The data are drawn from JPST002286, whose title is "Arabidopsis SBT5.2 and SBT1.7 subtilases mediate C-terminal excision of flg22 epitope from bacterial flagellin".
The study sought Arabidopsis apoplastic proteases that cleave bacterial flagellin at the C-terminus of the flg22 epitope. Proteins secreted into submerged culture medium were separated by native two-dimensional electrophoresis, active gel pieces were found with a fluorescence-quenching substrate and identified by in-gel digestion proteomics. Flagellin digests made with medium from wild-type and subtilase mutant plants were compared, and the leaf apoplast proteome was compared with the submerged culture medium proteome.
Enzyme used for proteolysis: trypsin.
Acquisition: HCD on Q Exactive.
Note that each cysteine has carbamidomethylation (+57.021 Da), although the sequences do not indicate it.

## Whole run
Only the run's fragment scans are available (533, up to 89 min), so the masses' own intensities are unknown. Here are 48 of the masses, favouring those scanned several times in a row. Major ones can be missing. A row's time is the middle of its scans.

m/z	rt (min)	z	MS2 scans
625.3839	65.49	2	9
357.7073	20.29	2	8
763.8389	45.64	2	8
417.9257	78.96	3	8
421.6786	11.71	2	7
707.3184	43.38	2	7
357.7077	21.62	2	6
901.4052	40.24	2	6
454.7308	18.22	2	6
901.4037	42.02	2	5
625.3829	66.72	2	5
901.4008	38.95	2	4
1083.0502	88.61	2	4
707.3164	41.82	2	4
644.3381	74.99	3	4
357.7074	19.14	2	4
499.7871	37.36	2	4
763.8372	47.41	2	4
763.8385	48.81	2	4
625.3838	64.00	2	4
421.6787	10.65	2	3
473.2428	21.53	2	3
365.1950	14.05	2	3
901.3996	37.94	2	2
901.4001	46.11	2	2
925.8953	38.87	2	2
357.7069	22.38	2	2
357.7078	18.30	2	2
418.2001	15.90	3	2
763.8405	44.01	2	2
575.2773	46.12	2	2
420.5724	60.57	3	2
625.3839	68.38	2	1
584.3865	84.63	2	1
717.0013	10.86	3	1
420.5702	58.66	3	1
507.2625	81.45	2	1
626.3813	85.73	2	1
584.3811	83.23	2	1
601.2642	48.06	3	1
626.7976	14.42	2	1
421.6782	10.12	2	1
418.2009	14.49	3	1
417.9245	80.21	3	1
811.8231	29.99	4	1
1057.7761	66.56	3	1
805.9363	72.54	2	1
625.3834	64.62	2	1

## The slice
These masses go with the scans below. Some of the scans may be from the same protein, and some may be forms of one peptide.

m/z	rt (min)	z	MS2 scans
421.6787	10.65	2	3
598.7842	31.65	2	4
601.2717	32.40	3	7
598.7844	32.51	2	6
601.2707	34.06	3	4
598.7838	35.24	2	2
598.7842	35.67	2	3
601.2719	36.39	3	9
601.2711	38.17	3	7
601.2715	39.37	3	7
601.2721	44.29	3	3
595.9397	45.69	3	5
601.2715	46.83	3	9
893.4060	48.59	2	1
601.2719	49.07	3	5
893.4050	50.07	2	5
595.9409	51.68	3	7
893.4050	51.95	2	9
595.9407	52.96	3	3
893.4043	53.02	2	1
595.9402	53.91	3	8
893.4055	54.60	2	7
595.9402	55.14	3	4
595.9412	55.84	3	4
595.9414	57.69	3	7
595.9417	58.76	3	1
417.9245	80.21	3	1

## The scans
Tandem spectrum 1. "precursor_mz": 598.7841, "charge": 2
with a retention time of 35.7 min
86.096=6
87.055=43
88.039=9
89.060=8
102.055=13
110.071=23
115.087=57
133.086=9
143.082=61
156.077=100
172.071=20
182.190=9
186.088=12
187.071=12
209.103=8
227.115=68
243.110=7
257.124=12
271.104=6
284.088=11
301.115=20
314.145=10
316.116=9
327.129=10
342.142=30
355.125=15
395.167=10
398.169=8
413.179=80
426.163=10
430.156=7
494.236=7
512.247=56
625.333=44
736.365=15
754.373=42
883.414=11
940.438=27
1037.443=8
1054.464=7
Peaks accounted for: -
Call: unknown

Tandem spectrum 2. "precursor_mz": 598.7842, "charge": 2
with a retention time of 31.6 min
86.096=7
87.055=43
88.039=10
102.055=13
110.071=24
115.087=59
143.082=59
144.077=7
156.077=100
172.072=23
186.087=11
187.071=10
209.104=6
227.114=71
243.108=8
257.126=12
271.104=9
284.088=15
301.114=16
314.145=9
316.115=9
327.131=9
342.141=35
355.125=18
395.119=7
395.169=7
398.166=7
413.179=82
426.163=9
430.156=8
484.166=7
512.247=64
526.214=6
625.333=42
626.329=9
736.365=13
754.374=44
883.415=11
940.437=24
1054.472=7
Peaks accounted for: -
Call: unknown

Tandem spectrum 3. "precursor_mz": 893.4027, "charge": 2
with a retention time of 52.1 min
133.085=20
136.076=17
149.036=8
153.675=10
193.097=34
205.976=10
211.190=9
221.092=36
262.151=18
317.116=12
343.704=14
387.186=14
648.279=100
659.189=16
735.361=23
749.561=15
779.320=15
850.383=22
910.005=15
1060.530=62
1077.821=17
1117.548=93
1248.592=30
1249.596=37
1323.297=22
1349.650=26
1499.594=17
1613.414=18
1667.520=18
Peaks accounted for: 262.151 y2, 735.361 y6, 850.383 y7, 1060.530 y9, 1117.548 y10, 1248.592 y11, 1349.650 y12, 221.092 b2, 193.097 a2, 136.076 Y immonium, 1249.596 y11+i
Call: GYESTMGPIDESKESR
Reliability: 99%

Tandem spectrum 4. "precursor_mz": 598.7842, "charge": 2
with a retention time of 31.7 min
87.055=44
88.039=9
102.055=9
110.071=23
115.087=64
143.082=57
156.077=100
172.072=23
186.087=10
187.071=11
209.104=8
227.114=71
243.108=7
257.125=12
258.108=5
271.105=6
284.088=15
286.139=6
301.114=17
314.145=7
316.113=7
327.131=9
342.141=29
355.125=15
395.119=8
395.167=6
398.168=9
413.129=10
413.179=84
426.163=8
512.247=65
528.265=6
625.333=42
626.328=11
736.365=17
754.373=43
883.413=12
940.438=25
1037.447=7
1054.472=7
Peaks accounted for: -
Call: unassigned

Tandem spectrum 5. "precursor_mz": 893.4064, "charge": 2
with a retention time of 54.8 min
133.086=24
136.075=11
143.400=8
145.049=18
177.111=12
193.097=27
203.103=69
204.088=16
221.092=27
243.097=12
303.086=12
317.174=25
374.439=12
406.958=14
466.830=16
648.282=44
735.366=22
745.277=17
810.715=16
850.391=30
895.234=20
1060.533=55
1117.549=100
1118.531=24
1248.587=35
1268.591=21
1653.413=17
The same precursor as scan 3, but 3 min later. Shared peaks include that scan's b2, y6, y7, y9, y10 and y11.
Peaks accounted for: 735.366 y6, 850.391 y7, 1060.533 y9, 1117.549 y10, 1248.587 y11, 221.092 b2, 193.097 a2, 136.075 Y immonium
Call: GYESTMGPIDESKESR
Reliability: 90%

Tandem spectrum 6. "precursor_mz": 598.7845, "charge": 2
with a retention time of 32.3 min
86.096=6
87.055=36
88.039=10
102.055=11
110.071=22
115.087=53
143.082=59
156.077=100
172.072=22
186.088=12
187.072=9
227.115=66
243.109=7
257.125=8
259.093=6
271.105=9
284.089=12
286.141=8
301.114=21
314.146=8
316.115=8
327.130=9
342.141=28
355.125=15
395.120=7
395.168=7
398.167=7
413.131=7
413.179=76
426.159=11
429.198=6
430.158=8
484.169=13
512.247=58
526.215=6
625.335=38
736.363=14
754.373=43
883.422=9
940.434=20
Peaks accounted for: -
Call: no reliable match

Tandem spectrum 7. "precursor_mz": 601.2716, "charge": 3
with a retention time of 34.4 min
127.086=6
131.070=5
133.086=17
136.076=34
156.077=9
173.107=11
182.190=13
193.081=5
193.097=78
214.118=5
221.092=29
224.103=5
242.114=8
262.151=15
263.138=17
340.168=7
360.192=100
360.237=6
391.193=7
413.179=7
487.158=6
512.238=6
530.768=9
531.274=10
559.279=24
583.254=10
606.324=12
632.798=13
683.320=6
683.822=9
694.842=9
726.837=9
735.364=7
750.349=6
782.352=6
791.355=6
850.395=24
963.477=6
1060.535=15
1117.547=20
Compared with scan 5, this peptide measures about 15.99 Da heavier. The peaks in common include scan 5's b2, y6, y7, y9 and y10.
Peaks accounted for: 262.151 y2, 391.193 y3, 606.324 y5, 735.364 y6, 850.395 y7, 963.477 y8, 1060.535 y9, 530.768 y9(2+), 1117.547 y10, 559.279 y10(2+), 632.798 y11(2+), 683.320 y12(2+), 726.837 y13(2+), 791.355 y14(2+), 221.092 b2, 694.842 y13-CH4SO(2+), 782.352 y14-H2O(2+), 193.097 a2, 136.076 Y immonium, 531.274 y9(2+)+i, 683.822 y12(2+)+i
Call: GYESTM[Oxidation]GPIDESKESR
Reliability: 99%

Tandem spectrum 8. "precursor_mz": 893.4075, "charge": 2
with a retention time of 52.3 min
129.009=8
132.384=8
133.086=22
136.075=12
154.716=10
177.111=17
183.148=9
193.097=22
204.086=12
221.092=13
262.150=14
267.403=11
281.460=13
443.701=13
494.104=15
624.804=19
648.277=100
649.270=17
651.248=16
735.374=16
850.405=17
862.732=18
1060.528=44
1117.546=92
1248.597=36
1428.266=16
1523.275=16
The same precursor as scan 5, but 2 min earlier. Shared peaks include that scan's b2, y6, y7, y9, y10 and y11.
Peaks accounted for: 262.150 y2, 735.374 y6, 850.405 y7, 1060.528 y9, 1117.546 y10, 1248.597 y11, 624.804 y11(2+), 221.092 b2, 651.248 b6-H2O, 193.097 a2, 136.075 Y immonium
Call: GYESTMGPIDESKESR
Reliability: 90%

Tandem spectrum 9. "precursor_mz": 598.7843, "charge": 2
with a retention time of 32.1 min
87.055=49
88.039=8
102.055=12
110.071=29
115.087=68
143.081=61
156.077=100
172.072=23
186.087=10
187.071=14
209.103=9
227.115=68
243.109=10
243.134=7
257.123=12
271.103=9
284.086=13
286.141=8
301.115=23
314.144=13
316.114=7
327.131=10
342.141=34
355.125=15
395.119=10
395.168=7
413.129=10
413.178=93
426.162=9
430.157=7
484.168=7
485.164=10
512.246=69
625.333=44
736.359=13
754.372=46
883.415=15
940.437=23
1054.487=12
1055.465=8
Peaks accounted for: -
Call: no peptide assigned

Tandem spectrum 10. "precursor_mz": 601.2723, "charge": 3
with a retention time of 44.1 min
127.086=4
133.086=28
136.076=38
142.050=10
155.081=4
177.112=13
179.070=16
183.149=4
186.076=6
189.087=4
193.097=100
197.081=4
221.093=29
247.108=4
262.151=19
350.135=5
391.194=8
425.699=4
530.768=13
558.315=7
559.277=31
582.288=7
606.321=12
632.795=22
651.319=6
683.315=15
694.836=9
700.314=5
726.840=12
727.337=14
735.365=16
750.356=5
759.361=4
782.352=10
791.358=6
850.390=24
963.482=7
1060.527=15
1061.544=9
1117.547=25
Same precursor as scan 7, but 10 min later. Recurring here: scan 7's y9, y9(2+), y10, y10(2+), y11(2+), y12(2+), y13(2+) and y14(2+).
Peaks accounted for: 262.151 y2, 391.194 y3, 606.321 y5, 735.365 y6, 850.390 y7, 425.699 y7(2+), 963.482 y8, 1060.527 y9, 530.768 y9(2+), 1117.547 y10, 559.277 y10(2+), 632.795 y11(2+), 683.315 y12(2+), 726.840 y13(2+), 791.358 y14(2+), 221.093 b2, 350.135 b3, 651.319 y12-CH4SO(2+), 694.836 y13-CH4SO(2+), 759.361 y14-CH4SO(2+), 782.352 y14-H2O(2+), 193.097 a2, 127.086 int GP-CO, 155.081 int GP, 189.087 int ST, 136.076 Y immonium, 727.337 y13(2+)+i
Call: GYESTM[Oxidation]GPIDESKESR
Reliability: 99%

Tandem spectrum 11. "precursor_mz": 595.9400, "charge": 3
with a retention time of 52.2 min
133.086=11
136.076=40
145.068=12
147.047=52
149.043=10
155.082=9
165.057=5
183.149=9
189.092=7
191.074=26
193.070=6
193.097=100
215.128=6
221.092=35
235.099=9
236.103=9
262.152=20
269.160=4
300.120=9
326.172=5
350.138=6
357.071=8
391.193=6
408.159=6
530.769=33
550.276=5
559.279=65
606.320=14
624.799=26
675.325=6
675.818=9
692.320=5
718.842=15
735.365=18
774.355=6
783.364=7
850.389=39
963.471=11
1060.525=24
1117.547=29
The same neutral mass as scan 5, at another charge, but 3 min earlier. The peaks in common include scan 5's b2, y6, y7, y9 and y10.
Peaks accounted for: 262.152 y2, 391.193 y3, 606.320 y5, 735.365 y6, 850.389 y7, 963.471 y8, 1060.525 y9, 530.769 y9(2+), 1117.547 y10, 559.279 y10(2+), 624.799 y11(2+), 675.325 y12(2+), 718.842 y13(2+), 783.364 y14(2+), 221.092 b2, 350.138 b3, 550.276 y10-H2O(2+), 774.355 y14-H2O(2+), 193.097 a2, 155.082 int GP, 326.172 int PID, 136.076 Y immonium
Call: GYESTMGPIDESKESR
Reliability: 99%

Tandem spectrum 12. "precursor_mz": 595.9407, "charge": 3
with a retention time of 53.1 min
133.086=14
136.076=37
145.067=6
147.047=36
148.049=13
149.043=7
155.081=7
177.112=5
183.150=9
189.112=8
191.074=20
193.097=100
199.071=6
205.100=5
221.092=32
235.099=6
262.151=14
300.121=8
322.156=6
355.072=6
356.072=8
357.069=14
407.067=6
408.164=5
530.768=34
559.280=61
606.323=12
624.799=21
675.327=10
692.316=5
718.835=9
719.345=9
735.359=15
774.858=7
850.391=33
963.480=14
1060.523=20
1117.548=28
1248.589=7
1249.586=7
The same neutral mass as scan 8, at another charge. Shared peaks include that scan's b2, y2, y6, y7, y9, y10, y11 and y11(2+).
Peaks accounted for: 262.151 y2, 606.323 y5, 735.359 y6, 850.391 y7, 963.480 y8, 1060.523 y9, 530.768 y9(2+), 1117.548 y10, 559.280 y10(2+), 1248.589 y11, 624.799 y11(2+), 675.327 y12(2+), 718.835 y13(2+), 221.092 b2, 193.097 a2, 155.081 int GP, 136.076 Y immonium, 1249.586 y11+i
Call: GYESTMGPIDESKESR
Reliability: 99%

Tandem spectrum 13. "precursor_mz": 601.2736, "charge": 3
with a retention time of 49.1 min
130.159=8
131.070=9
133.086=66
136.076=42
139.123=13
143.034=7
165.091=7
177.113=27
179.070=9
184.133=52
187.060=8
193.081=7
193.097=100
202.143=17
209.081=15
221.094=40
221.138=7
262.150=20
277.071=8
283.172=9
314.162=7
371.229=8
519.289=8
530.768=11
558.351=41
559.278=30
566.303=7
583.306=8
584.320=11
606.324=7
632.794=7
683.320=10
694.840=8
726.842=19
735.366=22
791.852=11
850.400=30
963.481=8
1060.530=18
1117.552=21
The same precursor as scan 10, but 5 min later. Shared peaks include that scan's y8, y9, y9(2+), y10, y10(2+), y11(2+), y12(2+) and y13(2+).
Peaks accounted for: 262.150 y2, 519.289 y4, 606.324 y5, 735.366 y6, 850.400 y7, 963.481 y8, 1060.530 y9, 530.768 y9(2+), 1117.552 y10, 559.278 y10(2+), 632.794 y11(2+), 683.320 y12(2+), 726.842 y13(2+), 221.094 b2, 694.840 y13-CH4SO(2+), 193.097 a2, 136.076 Y immonium
Call: GYESTM[Oxidation]GPIDESKESR
Reliability: 99%

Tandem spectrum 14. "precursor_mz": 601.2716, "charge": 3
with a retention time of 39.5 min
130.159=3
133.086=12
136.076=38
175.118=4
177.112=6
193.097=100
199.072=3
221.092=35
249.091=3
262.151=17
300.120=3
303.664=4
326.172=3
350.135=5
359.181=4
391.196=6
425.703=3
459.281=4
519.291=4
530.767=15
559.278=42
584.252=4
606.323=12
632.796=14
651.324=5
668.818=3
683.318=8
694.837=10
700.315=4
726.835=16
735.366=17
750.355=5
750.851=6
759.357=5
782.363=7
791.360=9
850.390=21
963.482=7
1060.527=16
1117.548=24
Same precursor as scan 7, but 5 min later. Shared peaks include that scan's y9, y9(2+), y10, y10(2+), y11(2+), y12(2+), y13(2+) and y14(2+).
Peaks accounted for: 175.118 y1, 262.151 y2, 391.196 y3, 519.291 y4, 606.323 y5, 303.664 y5(2+), 735.366 y6, 850.390 y7, 425.703 y7(2+), 963.482 y8, 1060.527 y9, 530.767 y9(2+), 1117.548 y10, 559.278 y10(2+), 632.796 y11(2+), 683.318 y12(2+), 726.835 y13(2+), 791.360 y14(2+), 221.092 b2, 350.135 b3, 359.181 y6-H2O(2+), 651.324 y12-CH4SO(2+), 694.837 y13-CH4SO(2+), 759.357 y14-CH4SO(2+), 193.097 a2, 249.091 int TM[Oxidation], 326.172 int PID, 136.076 Y immonium
Call: GYESTM[Oxidation]GPIDESKESR
Reliability: 99%

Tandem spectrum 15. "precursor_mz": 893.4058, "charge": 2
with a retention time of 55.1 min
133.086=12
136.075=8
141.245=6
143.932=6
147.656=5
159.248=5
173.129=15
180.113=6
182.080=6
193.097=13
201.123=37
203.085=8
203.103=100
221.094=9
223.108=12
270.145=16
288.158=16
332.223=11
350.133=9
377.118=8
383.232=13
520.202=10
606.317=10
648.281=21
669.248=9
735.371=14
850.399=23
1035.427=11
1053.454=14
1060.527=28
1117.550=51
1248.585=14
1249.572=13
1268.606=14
Same neutral mass as scan 11, in a different charge state, but 3 min later. The peaks in common include scan 11's b2, b3, y5, y6, y7, y9 and y10.
Peaks accounted for: 606.317 y5, 735.371 y6, 850.399 y7, 1060.527 y9, 1117.550 y10, 1248.585 y11, 221.094 b2, 350.133 b3, 669.248 b6, 203.085 b2-H2O, 520.202 b5-H2O, 193.097 a2, 136.075 Y immonium
Call: GYESTMGPIDESKESR
Reliability: 99%

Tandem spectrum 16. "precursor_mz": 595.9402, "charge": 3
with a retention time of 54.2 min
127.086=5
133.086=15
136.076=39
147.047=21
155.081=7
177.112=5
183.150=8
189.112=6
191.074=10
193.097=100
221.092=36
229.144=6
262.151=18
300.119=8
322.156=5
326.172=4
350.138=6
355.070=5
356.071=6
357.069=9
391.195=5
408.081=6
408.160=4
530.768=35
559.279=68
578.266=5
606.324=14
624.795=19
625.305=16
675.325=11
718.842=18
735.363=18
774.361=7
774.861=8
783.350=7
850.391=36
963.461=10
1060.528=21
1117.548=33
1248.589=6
The same neutral mass as scan 5, at another charge. Shared peaks include scan 5's b2, y6, y7, y9, y10 and y11.
Peaks accounted for: 262.151 y2, 391.195 y3, 606.324 y5, 735.363 y6, 850.391 y7, 1060.528 y9, 530.768 y9(2+), 1117.548 y10, 559.279 y10(2+), 1248.589 y11, 624.795 y11(2+), 675.325 y12(2+), 718.842 y13(2+), 221.092 b2, 350.138 b3, 774.361 y14-H2O(2+), 193.097 a2, 127.086 int GP-CO, 155.081 int GP, 326.172 int PID, 136.076 Y immonium, 774.861 y14-H2O(2+)+i
Call: GYESTMGPIDESKESR
Reliability: 99%

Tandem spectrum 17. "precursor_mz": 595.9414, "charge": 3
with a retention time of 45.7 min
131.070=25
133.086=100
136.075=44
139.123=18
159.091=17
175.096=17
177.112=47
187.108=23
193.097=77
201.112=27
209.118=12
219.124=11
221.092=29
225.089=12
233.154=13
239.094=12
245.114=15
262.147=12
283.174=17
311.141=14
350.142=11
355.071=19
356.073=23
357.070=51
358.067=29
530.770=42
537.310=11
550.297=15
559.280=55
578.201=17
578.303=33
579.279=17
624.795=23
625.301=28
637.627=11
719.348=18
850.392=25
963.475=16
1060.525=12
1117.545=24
The same neutral mass as scan 8, at another charge, but 7 min earlier. Shared peaks include that scan's b2, y2, y7, y9, y10 and y11(2+).
Peaks accounted for: 262.147 y2, 850.392 y7, 963.475 y8, 1060.525 y9, 530.770 y9(2+), 1117.545 y10, 559.280 y10(2+), 624.795 y11(2+), 221.092 b2, 193.097 a2, 136.075 Y immonium, 625.301 y11(2+)+i
Call: GYESTMGPIDESKESR
Reliability: 90%

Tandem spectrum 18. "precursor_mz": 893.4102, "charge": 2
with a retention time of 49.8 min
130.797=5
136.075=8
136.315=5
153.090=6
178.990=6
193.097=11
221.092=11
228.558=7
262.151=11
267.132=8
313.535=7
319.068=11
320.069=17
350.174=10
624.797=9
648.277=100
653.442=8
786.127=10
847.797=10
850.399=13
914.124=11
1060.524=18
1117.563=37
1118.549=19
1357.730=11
The same neutral mass as scan 17, in a different charge state, but 4 min later. Shared peaks include that scan's b2, y2, y9 and y11(2+).
Peaks accounted for: 262.151 y2, 1060.524 y9, 624.797 y11(2+), 221.092 b2, 193.097 a2, 136.075 Y immonium
Call: GYESTMGPIDESKESR
Reliability: 90%

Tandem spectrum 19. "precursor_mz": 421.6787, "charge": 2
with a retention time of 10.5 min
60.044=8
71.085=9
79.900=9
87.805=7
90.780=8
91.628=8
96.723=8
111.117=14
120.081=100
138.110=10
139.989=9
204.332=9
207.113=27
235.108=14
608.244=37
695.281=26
Peaks accounted for: 608.244 y5, 695.281 y6, 235.108 b2, 207.113 a2, 60.044 S immonium, 120.081 F immonium
Call: FSSADCR
Reliability: 35%

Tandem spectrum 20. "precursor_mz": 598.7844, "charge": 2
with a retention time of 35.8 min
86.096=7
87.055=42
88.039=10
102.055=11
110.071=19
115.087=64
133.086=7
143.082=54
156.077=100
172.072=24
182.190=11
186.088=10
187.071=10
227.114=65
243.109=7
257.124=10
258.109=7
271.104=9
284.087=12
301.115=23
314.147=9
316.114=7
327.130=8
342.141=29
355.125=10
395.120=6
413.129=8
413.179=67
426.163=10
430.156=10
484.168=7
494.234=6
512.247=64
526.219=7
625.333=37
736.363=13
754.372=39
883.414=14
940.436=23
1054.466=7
Peaks accounted for: -
Call: no confident match

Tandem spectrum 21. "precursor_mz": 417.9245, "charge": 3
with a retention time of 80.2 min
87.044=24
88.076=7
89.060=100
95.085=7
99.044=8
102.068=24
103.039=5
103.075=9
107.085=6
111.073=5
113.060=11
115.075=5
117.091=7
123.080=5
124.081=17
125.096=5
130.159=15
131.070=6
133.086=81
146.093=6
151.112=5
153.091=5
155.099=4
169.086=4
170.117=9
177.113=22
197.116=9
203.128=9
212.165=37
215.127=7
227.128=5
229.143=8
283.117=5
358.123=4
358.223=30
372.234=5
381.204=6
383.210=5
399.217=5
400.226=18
Peaks accounted for: -
Call: no peptide assigned

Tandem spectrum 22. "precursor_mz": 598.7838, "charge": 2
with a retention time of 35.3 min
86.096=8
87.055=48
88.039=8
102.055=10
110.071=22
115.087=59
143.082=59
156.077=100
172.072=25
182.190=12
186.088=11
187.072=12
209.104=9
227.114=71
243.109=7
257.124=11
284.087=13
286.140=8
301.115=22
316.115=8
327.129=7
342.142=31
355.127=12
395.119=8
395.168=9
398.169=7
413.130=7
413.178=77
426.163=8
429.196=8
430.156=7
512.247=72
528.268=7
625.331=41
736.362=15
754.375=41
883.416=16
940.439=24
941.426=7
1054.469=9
Peaks accounted for: -
Call: unassigned

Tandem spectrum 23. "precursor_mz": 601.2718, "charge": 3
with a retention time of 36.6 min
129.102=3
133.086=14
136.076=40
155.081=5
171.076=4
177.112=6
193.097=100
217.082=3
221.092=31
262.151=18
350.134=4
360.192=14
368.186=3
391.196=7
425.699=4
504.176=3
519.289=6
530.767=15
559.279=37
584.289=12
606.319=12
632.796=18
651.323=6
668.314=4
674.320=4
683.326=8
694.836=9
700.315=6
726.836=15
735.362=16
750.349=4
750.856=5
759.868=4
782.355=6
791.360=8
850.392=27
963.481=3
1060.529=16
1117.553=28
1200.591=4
The same precursor as scan 7, but 2 min later. Shared peaks include scan 7's y9, y9(2+), y10, y10(2+), y11(2+), y12(2+), y13(2+) and y14(2+).
Peaks accounted for: 262.151 y2, 391.196 y3, 519.289 y4, 606.319 y5, 735.362 y6, 368.186 y6(2+), 850.392 y7, 425.699 y7(2+), 963.481 y8, 1060.529 y9, 530.767 y9(2+), 1117.553 y10, 559.279 y10(2+), 632.796 y11(2+), 683.326 y12(2+), 726.836 y13(2+), 791.360 y14(2+), 221.092 b2, 350.134 b3, 1200.591 y11-CH4SO, 651.323 y12-CH4SO(2+), 674.320 y12-H2O(2+), 694.836 y13-CH4SO(2+), 782.355 y14-H2O(2+), 193.097 a2, 155.081 int GP, 217.082 int ES, 136.076 Y immonium
Call: GYESTM[Oxidation]GPIDESKESR
Reliability: 99%

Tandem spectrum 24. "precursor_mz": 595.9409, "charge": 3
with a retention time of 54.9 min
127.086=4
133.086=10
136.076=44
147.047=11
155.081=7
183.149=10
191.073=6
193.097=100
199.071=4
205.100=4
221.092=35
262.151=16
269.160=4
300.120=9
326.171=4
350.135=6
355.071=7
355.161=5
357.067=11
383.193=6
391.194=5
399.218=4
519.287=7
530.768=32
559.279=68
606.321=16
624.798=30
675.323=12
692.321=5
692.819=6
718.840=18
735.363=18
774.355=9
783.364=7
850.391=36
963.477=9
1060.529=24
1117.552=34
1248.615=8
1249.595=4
The same neutral mass as scan 8, at another charge, but 3 min later. Recurring here: that scan's b2, y2, y6, y7, y9, y10 and y11(2+).
Peaks accounted for: 262.151 y2, 391.194 y3, 519.287 y4, 606.321 y5, 735.363 y6, 850.391 y7, 963.477 y8, 1060.529 y9, 530.768 y9(2+), 1117.552 y10, 559.279 y10(2+), 624.798 y11(2+), 675.323 y12(2+), 718.840 y13(2+), 783.364 y14(2+), 221.092 b2, 350.135 b3, 774.355 y14-H2O(2+), 193.097 a2, 127.086 int GP-CO, 155.081 int GP, 326.171 int PID, 383.193 int GPID, 136.076 Y immonium
Call: GYESTMGPIDESKESR
Reliability: 99%

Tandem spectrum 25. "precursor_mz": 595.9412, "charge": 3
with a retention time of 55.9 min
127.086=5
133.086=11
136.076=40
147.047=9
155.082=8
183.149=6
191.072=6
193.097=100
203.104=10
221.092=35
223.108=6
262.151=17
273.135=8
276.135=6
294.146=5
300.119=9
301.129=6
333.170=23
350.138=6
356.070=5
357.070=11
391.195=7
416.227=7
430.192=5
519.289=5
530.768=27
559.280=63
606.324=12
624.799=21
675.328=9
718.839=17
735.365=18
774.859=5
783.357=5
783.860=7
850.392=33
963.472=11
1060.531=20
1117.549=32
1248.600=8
The same precursor as scan 17, but 10 min later. Recurring here: that scan's y2, y7, y8, y9, y9(2+), y10, y10(2+) and y11(2+).
Peaks accounted for: 262.151 y2, 391.195 y3, 519.289 y4, 606.324 y5, 735.365 y6, 850.392 y7, 963.472 y8, 1060.531 y9, 530.768 y9(2+), 1117.549 y10, 559.280 y10(2+), 1248.600 y11, 624.799 y11(2+), 675.328 y12(2+), 718.839 y13(2+), 783.357 y14(2+), 221.092 b2, 350.138 b3, 193.097 a2, 127.086 int GP-CO, 155.082 int GP, 136.076 Y immonium, 783.860 y14(2+)+i
Call: GYESTMGPIDESKESR
Reliability: 99%

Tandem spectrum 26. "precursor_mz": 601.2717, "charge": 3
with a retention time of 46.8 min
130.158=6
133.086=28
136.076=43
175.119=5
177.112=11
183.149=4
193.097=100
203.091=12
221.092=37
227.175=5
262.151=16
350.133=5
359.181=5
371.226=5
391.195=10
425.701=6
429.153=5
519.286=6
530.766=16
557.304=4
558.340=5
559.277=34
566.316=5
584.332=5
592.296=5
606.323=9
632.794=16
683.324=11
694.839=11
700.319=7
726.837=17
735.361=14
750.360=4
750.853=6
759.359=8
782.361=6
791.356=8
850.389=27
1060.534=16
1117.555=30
Same precursor as scan 23, but 10 min later. Shared peaks include scan 23's y9, y9(2+), y10, y10(2+), y11(2+), y12(2+), y13(2+) and y14(2+).
Peaks accounted for: 175.119 y1, 262.151 y2, 391.195 y3, 519.286 y4, 606.323 y5, 735.361 y6, 850.389 y7, 425.701 y7(2+), 1060.534 y9, 530.766 y9(2+), 1117.555 y10, 559.277 y10(2+), 632.794 y11(2+), 683.324 y12(2+), 726.837 y13(2+), 791.356 y14(2+), 221.092 b2, 350.133 b3, 359.181 y6-H2O(2+), 694.839 y13-CH4SO(2+), 759.359 y14-CH4SO(2+), 782.361 y14-H2O(2+), 193.097 a2, 136.076 Y immonium
Call: GYESTM[Oxidation]GPIDESKESR
Reliability: 99%

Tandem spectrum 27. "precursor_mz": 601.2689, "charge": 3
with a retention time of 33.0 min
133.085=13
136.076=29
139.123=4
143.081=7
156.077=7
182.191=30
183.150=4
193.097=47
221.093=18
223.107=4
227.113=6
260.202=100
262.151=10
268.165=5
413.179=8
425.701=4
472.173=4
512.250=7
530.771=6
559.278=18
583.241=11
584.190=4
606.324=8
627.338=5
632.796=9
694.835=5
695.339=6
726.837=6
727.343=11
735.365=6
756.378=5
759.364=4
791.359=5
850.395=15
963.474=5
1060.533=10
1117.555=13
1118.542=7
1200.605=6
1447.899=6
The same precursor as scan 7. Shared peaks include that scan's y8, y9, y9(2+), y10, y10(2+), y11(2+), y13(2+) and y14(2+).
Peaks accounted for: 262.151 y2, 606.324 y5, 735.365 y6, 850.395 y7, 425.701 y7(2+), 963.474 y8, 1060.533 y9, 530.771 y9(2+), 1117.555 y10, 559.278 y10(2+), 632.796 y11(2+), 726.837 y13(2+), 791.359 y14(2+), 221.093 b2, 694.835 y13-CH4SO(2+), 759.364 y14-CH4SO(2+), 193.097 a2, 268.165 int GPI, 136.076 Y immonium, 695.339 y13-CH4SO(2+)+i, 727.343 y13(2+)+i
Call: GYESTM[Oxidation]GPIDESKESR
Reliability: 99%

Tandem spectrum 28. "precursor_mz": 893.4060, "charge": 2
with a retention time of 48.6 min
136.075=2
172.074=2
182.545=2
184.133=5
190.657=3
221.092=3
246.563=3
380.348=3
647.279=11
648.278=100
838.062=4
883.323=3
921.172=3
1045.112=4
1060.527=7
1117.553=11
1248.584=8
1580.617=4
Same precursor as scan 15, but 7 min earlier. Shared peaks include scan 15's b2, y9, y10 and y11.
Peaks accounted for: 1060.527 y9, 1117.553 y10, 1248.584 y11, 221.092 b2, 136.075 Y immonium
Call: GYESTMGPIDESKESR
Reliability: 90%

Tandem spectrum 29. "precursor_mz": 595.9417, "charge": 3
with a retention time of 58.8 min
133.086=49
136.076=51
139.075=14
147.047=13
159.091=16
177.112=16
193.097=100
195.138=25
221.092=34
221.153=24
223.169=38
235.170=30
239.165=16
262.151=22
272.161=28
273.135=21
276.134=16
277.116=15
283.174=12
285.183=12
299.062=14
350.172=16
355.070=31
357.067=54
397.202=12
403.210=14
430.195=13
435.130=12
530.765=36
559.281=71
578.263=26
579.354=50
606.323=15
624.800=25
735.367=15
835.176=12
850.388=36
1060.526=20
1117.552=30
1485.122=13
Same precursor as scan 17, but 13 min later. Shared peaks include scan 17's b2, y2, y7, y9, y9(2+), y10, y10(2+) and y11(2+).
Peaks accounted for: 262.151 y2, 606.323 y5, 735.367 y6, 850.388 y7, 1060.526 y9, 530.765 y9(2+), 1117.552 y10, 559.281 y10(2+), 624.800 y11(2+), 221.092 b2, 193.097 a2, 136.076 Y immonium
Call: GYESTMGPIDESKESR
Reliability: 98%

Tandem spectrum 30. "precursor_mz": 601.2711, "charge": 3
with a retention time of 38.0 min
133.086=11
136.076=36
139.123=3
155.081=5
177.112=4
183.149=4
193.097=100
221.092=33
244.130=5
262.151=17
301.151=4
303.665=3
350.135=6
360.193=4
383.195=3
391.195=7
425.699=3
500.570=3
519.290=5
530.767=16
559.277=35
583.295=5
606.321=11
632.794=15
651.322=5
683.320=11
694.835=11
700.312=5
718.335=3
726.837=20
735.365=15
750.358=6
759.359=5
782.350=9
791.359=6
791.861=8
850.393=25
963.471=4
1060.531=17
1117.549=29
The same precursor as scan 7, but 4 min later. The peaks in common include that scan's y9, y9(2+), y10, y10(2+), y11(2+), y12(2+), y13(2+) and y14(2+).
Peaks accounted for: 262.151 y2, 391.195 y3, 519.290 y4, 606.321 y5, 303.665 y5(2+), 735.365 y6, 850.393 y7, 425.699 y7(2+), 963.471 y8, 1060.531 y9, 530.767 y9(2+), 1117.549 y10, 559.277 y10(2+), 632.794 y11(2+), 683.320 y12(2+), 726.837 y13(2+), 791.359 y14(2+), 221.092 b2, 350.135 b3, 718.335 y6-NH3, 651.322 y12-CH4SO(2+), 694.835 y13-CH4SO(2+), 759.359 y14-CH4SO(2+), 782.350 y14-H2O(2+), 193.097 a2, 155.081 int GP, 383.195 int GPID, 136.076 Y immonium, 791.861 y14(2+)+i
Call: GYESTM[Oxidation]GPIDESKESR
Reliability: 99%

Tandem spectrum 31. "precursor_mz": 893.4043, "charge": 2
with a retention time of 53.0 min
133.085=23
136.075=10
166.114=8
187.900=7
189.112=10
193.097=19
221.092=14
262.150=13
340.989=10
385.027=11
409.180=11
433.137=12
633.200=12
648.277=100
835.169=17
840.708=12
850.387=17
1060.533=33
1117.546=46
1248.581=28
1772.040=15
The same precursor as scan 15, but 2 min earlier. The peaks in common include scan 15's b2, y7, y9, y10 and y11.
Peaks accounted for: 262.150 y2, 850.387 y7, 1060.533 y9, 1117.546 y10, 1248.581 y11, 221.092 b2, 193.097 a2, 136.075 Y immonium
Call: GYESTMGPIDESKESR
Reliability: 90%

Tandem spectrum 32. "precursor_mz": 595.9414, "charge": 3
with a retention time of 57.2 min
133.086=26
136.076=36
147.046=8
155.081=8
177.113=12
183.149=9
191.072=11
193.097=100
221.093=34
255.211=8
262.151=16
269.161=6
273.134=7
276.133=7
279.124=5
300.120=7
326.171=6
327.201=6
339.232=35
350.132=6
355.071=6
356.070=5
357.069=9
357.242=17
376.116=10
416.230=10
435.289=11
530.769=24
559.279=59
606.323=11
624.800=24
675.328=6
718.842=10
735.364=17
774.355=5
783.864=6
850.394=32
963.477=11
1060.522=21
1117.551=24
Same precursor as scan 17, but 11 min later. The peaks in common include scan 17's y2, y7, y8, y9, y9(2+), y10, y10(2+) and y11(2+).
Peaks accounted for: 262.151 y2, 606.323 y5, 735.364 y6, 850.394 y7, 963.477 y8, 1060.522 y9, 530.769 y9(2+), 1117.551 y10, 559.279 y10(2+), 624.800 y11(2+), 675.328 y12(2+), 718.842 y13(2+), 221.093 b2, 350.132 b3, 774.355 y14-H2O(2+), 193.097 a2, 155.081 int GP, 326.171 int PID, 136.076 Y immonium
Call: GYESTMGPIDESKESR
Reliability: 99%

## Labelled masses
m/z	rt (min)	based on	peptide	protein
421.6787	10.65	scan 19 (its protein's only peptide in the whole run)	FSSADCR (only a guess)	Receptor-like serine/threonine-protein kinase (A0A178VFP7), if the peptide is right (rests on one peptide)
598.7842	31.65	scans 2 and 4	not assigned	-
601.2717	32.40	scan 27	GYESTM[Oxidation]GPIDESKESR	SBT1.7
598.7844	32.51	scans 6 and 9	not assigned	-
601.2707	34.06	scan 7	GYESTM[Oxidation]GPIDESKESR	SBT1.7
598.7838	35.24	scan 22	not assigned	-
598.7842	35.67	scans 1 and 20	not assigned	-
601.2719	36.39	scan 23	GYESTM[Oxidation]GPIDESKESR	SBT1.7
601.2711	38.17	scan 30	GYESTM[Oxidation]GPIDESKESR	SBT1.7
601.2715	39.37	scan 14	GYESTM[Oxidation]GPIDESKESR	SBT1.7
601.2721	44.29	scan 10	GYESTM[Oxidation]GPIDESKESR	SBT1.7
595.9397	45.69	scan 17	GYESTMGPIDESKESR	SBT1.7
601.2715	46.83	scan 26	GYESTM[Oxidation]GPIDESKESR	SBT1.7
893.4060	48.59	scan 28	GYESTMGPIDESKESR	SBT1.7
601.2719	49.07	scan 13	GYESTM[Oxidation]GPIDESKESR	SBT1.7
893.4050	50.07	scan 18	GYESTMGPIDESKESR	SBT1.7
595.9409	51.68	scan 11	GYESTMGPIDESKESR	SBT1.7
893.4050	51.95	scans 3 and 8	GYESTMGPIDESKESR	SBT1.7
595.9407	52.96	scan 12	GYESTMGPIDESKESR	SBT1.7
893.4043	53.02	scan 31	GYESTMGPIDESKESR	SBT1.7
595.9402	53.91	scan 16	GYESTMGPIDESKESR	SBT1.7
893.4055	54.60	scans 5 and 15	GYESTMGPIDESKESR	SBT1.7
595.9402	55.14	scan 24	GYESTMGPIDESKESR	SBT1.7
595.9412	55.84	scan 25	GYESTMGPIDESKESR	SBT1.7
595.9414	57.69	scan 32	GYESTMGPIDESKESR	SBT1.7
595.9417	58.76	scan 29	GYESTMGPIDESKESR	SBT1.7
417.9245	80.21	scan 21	not assigned	-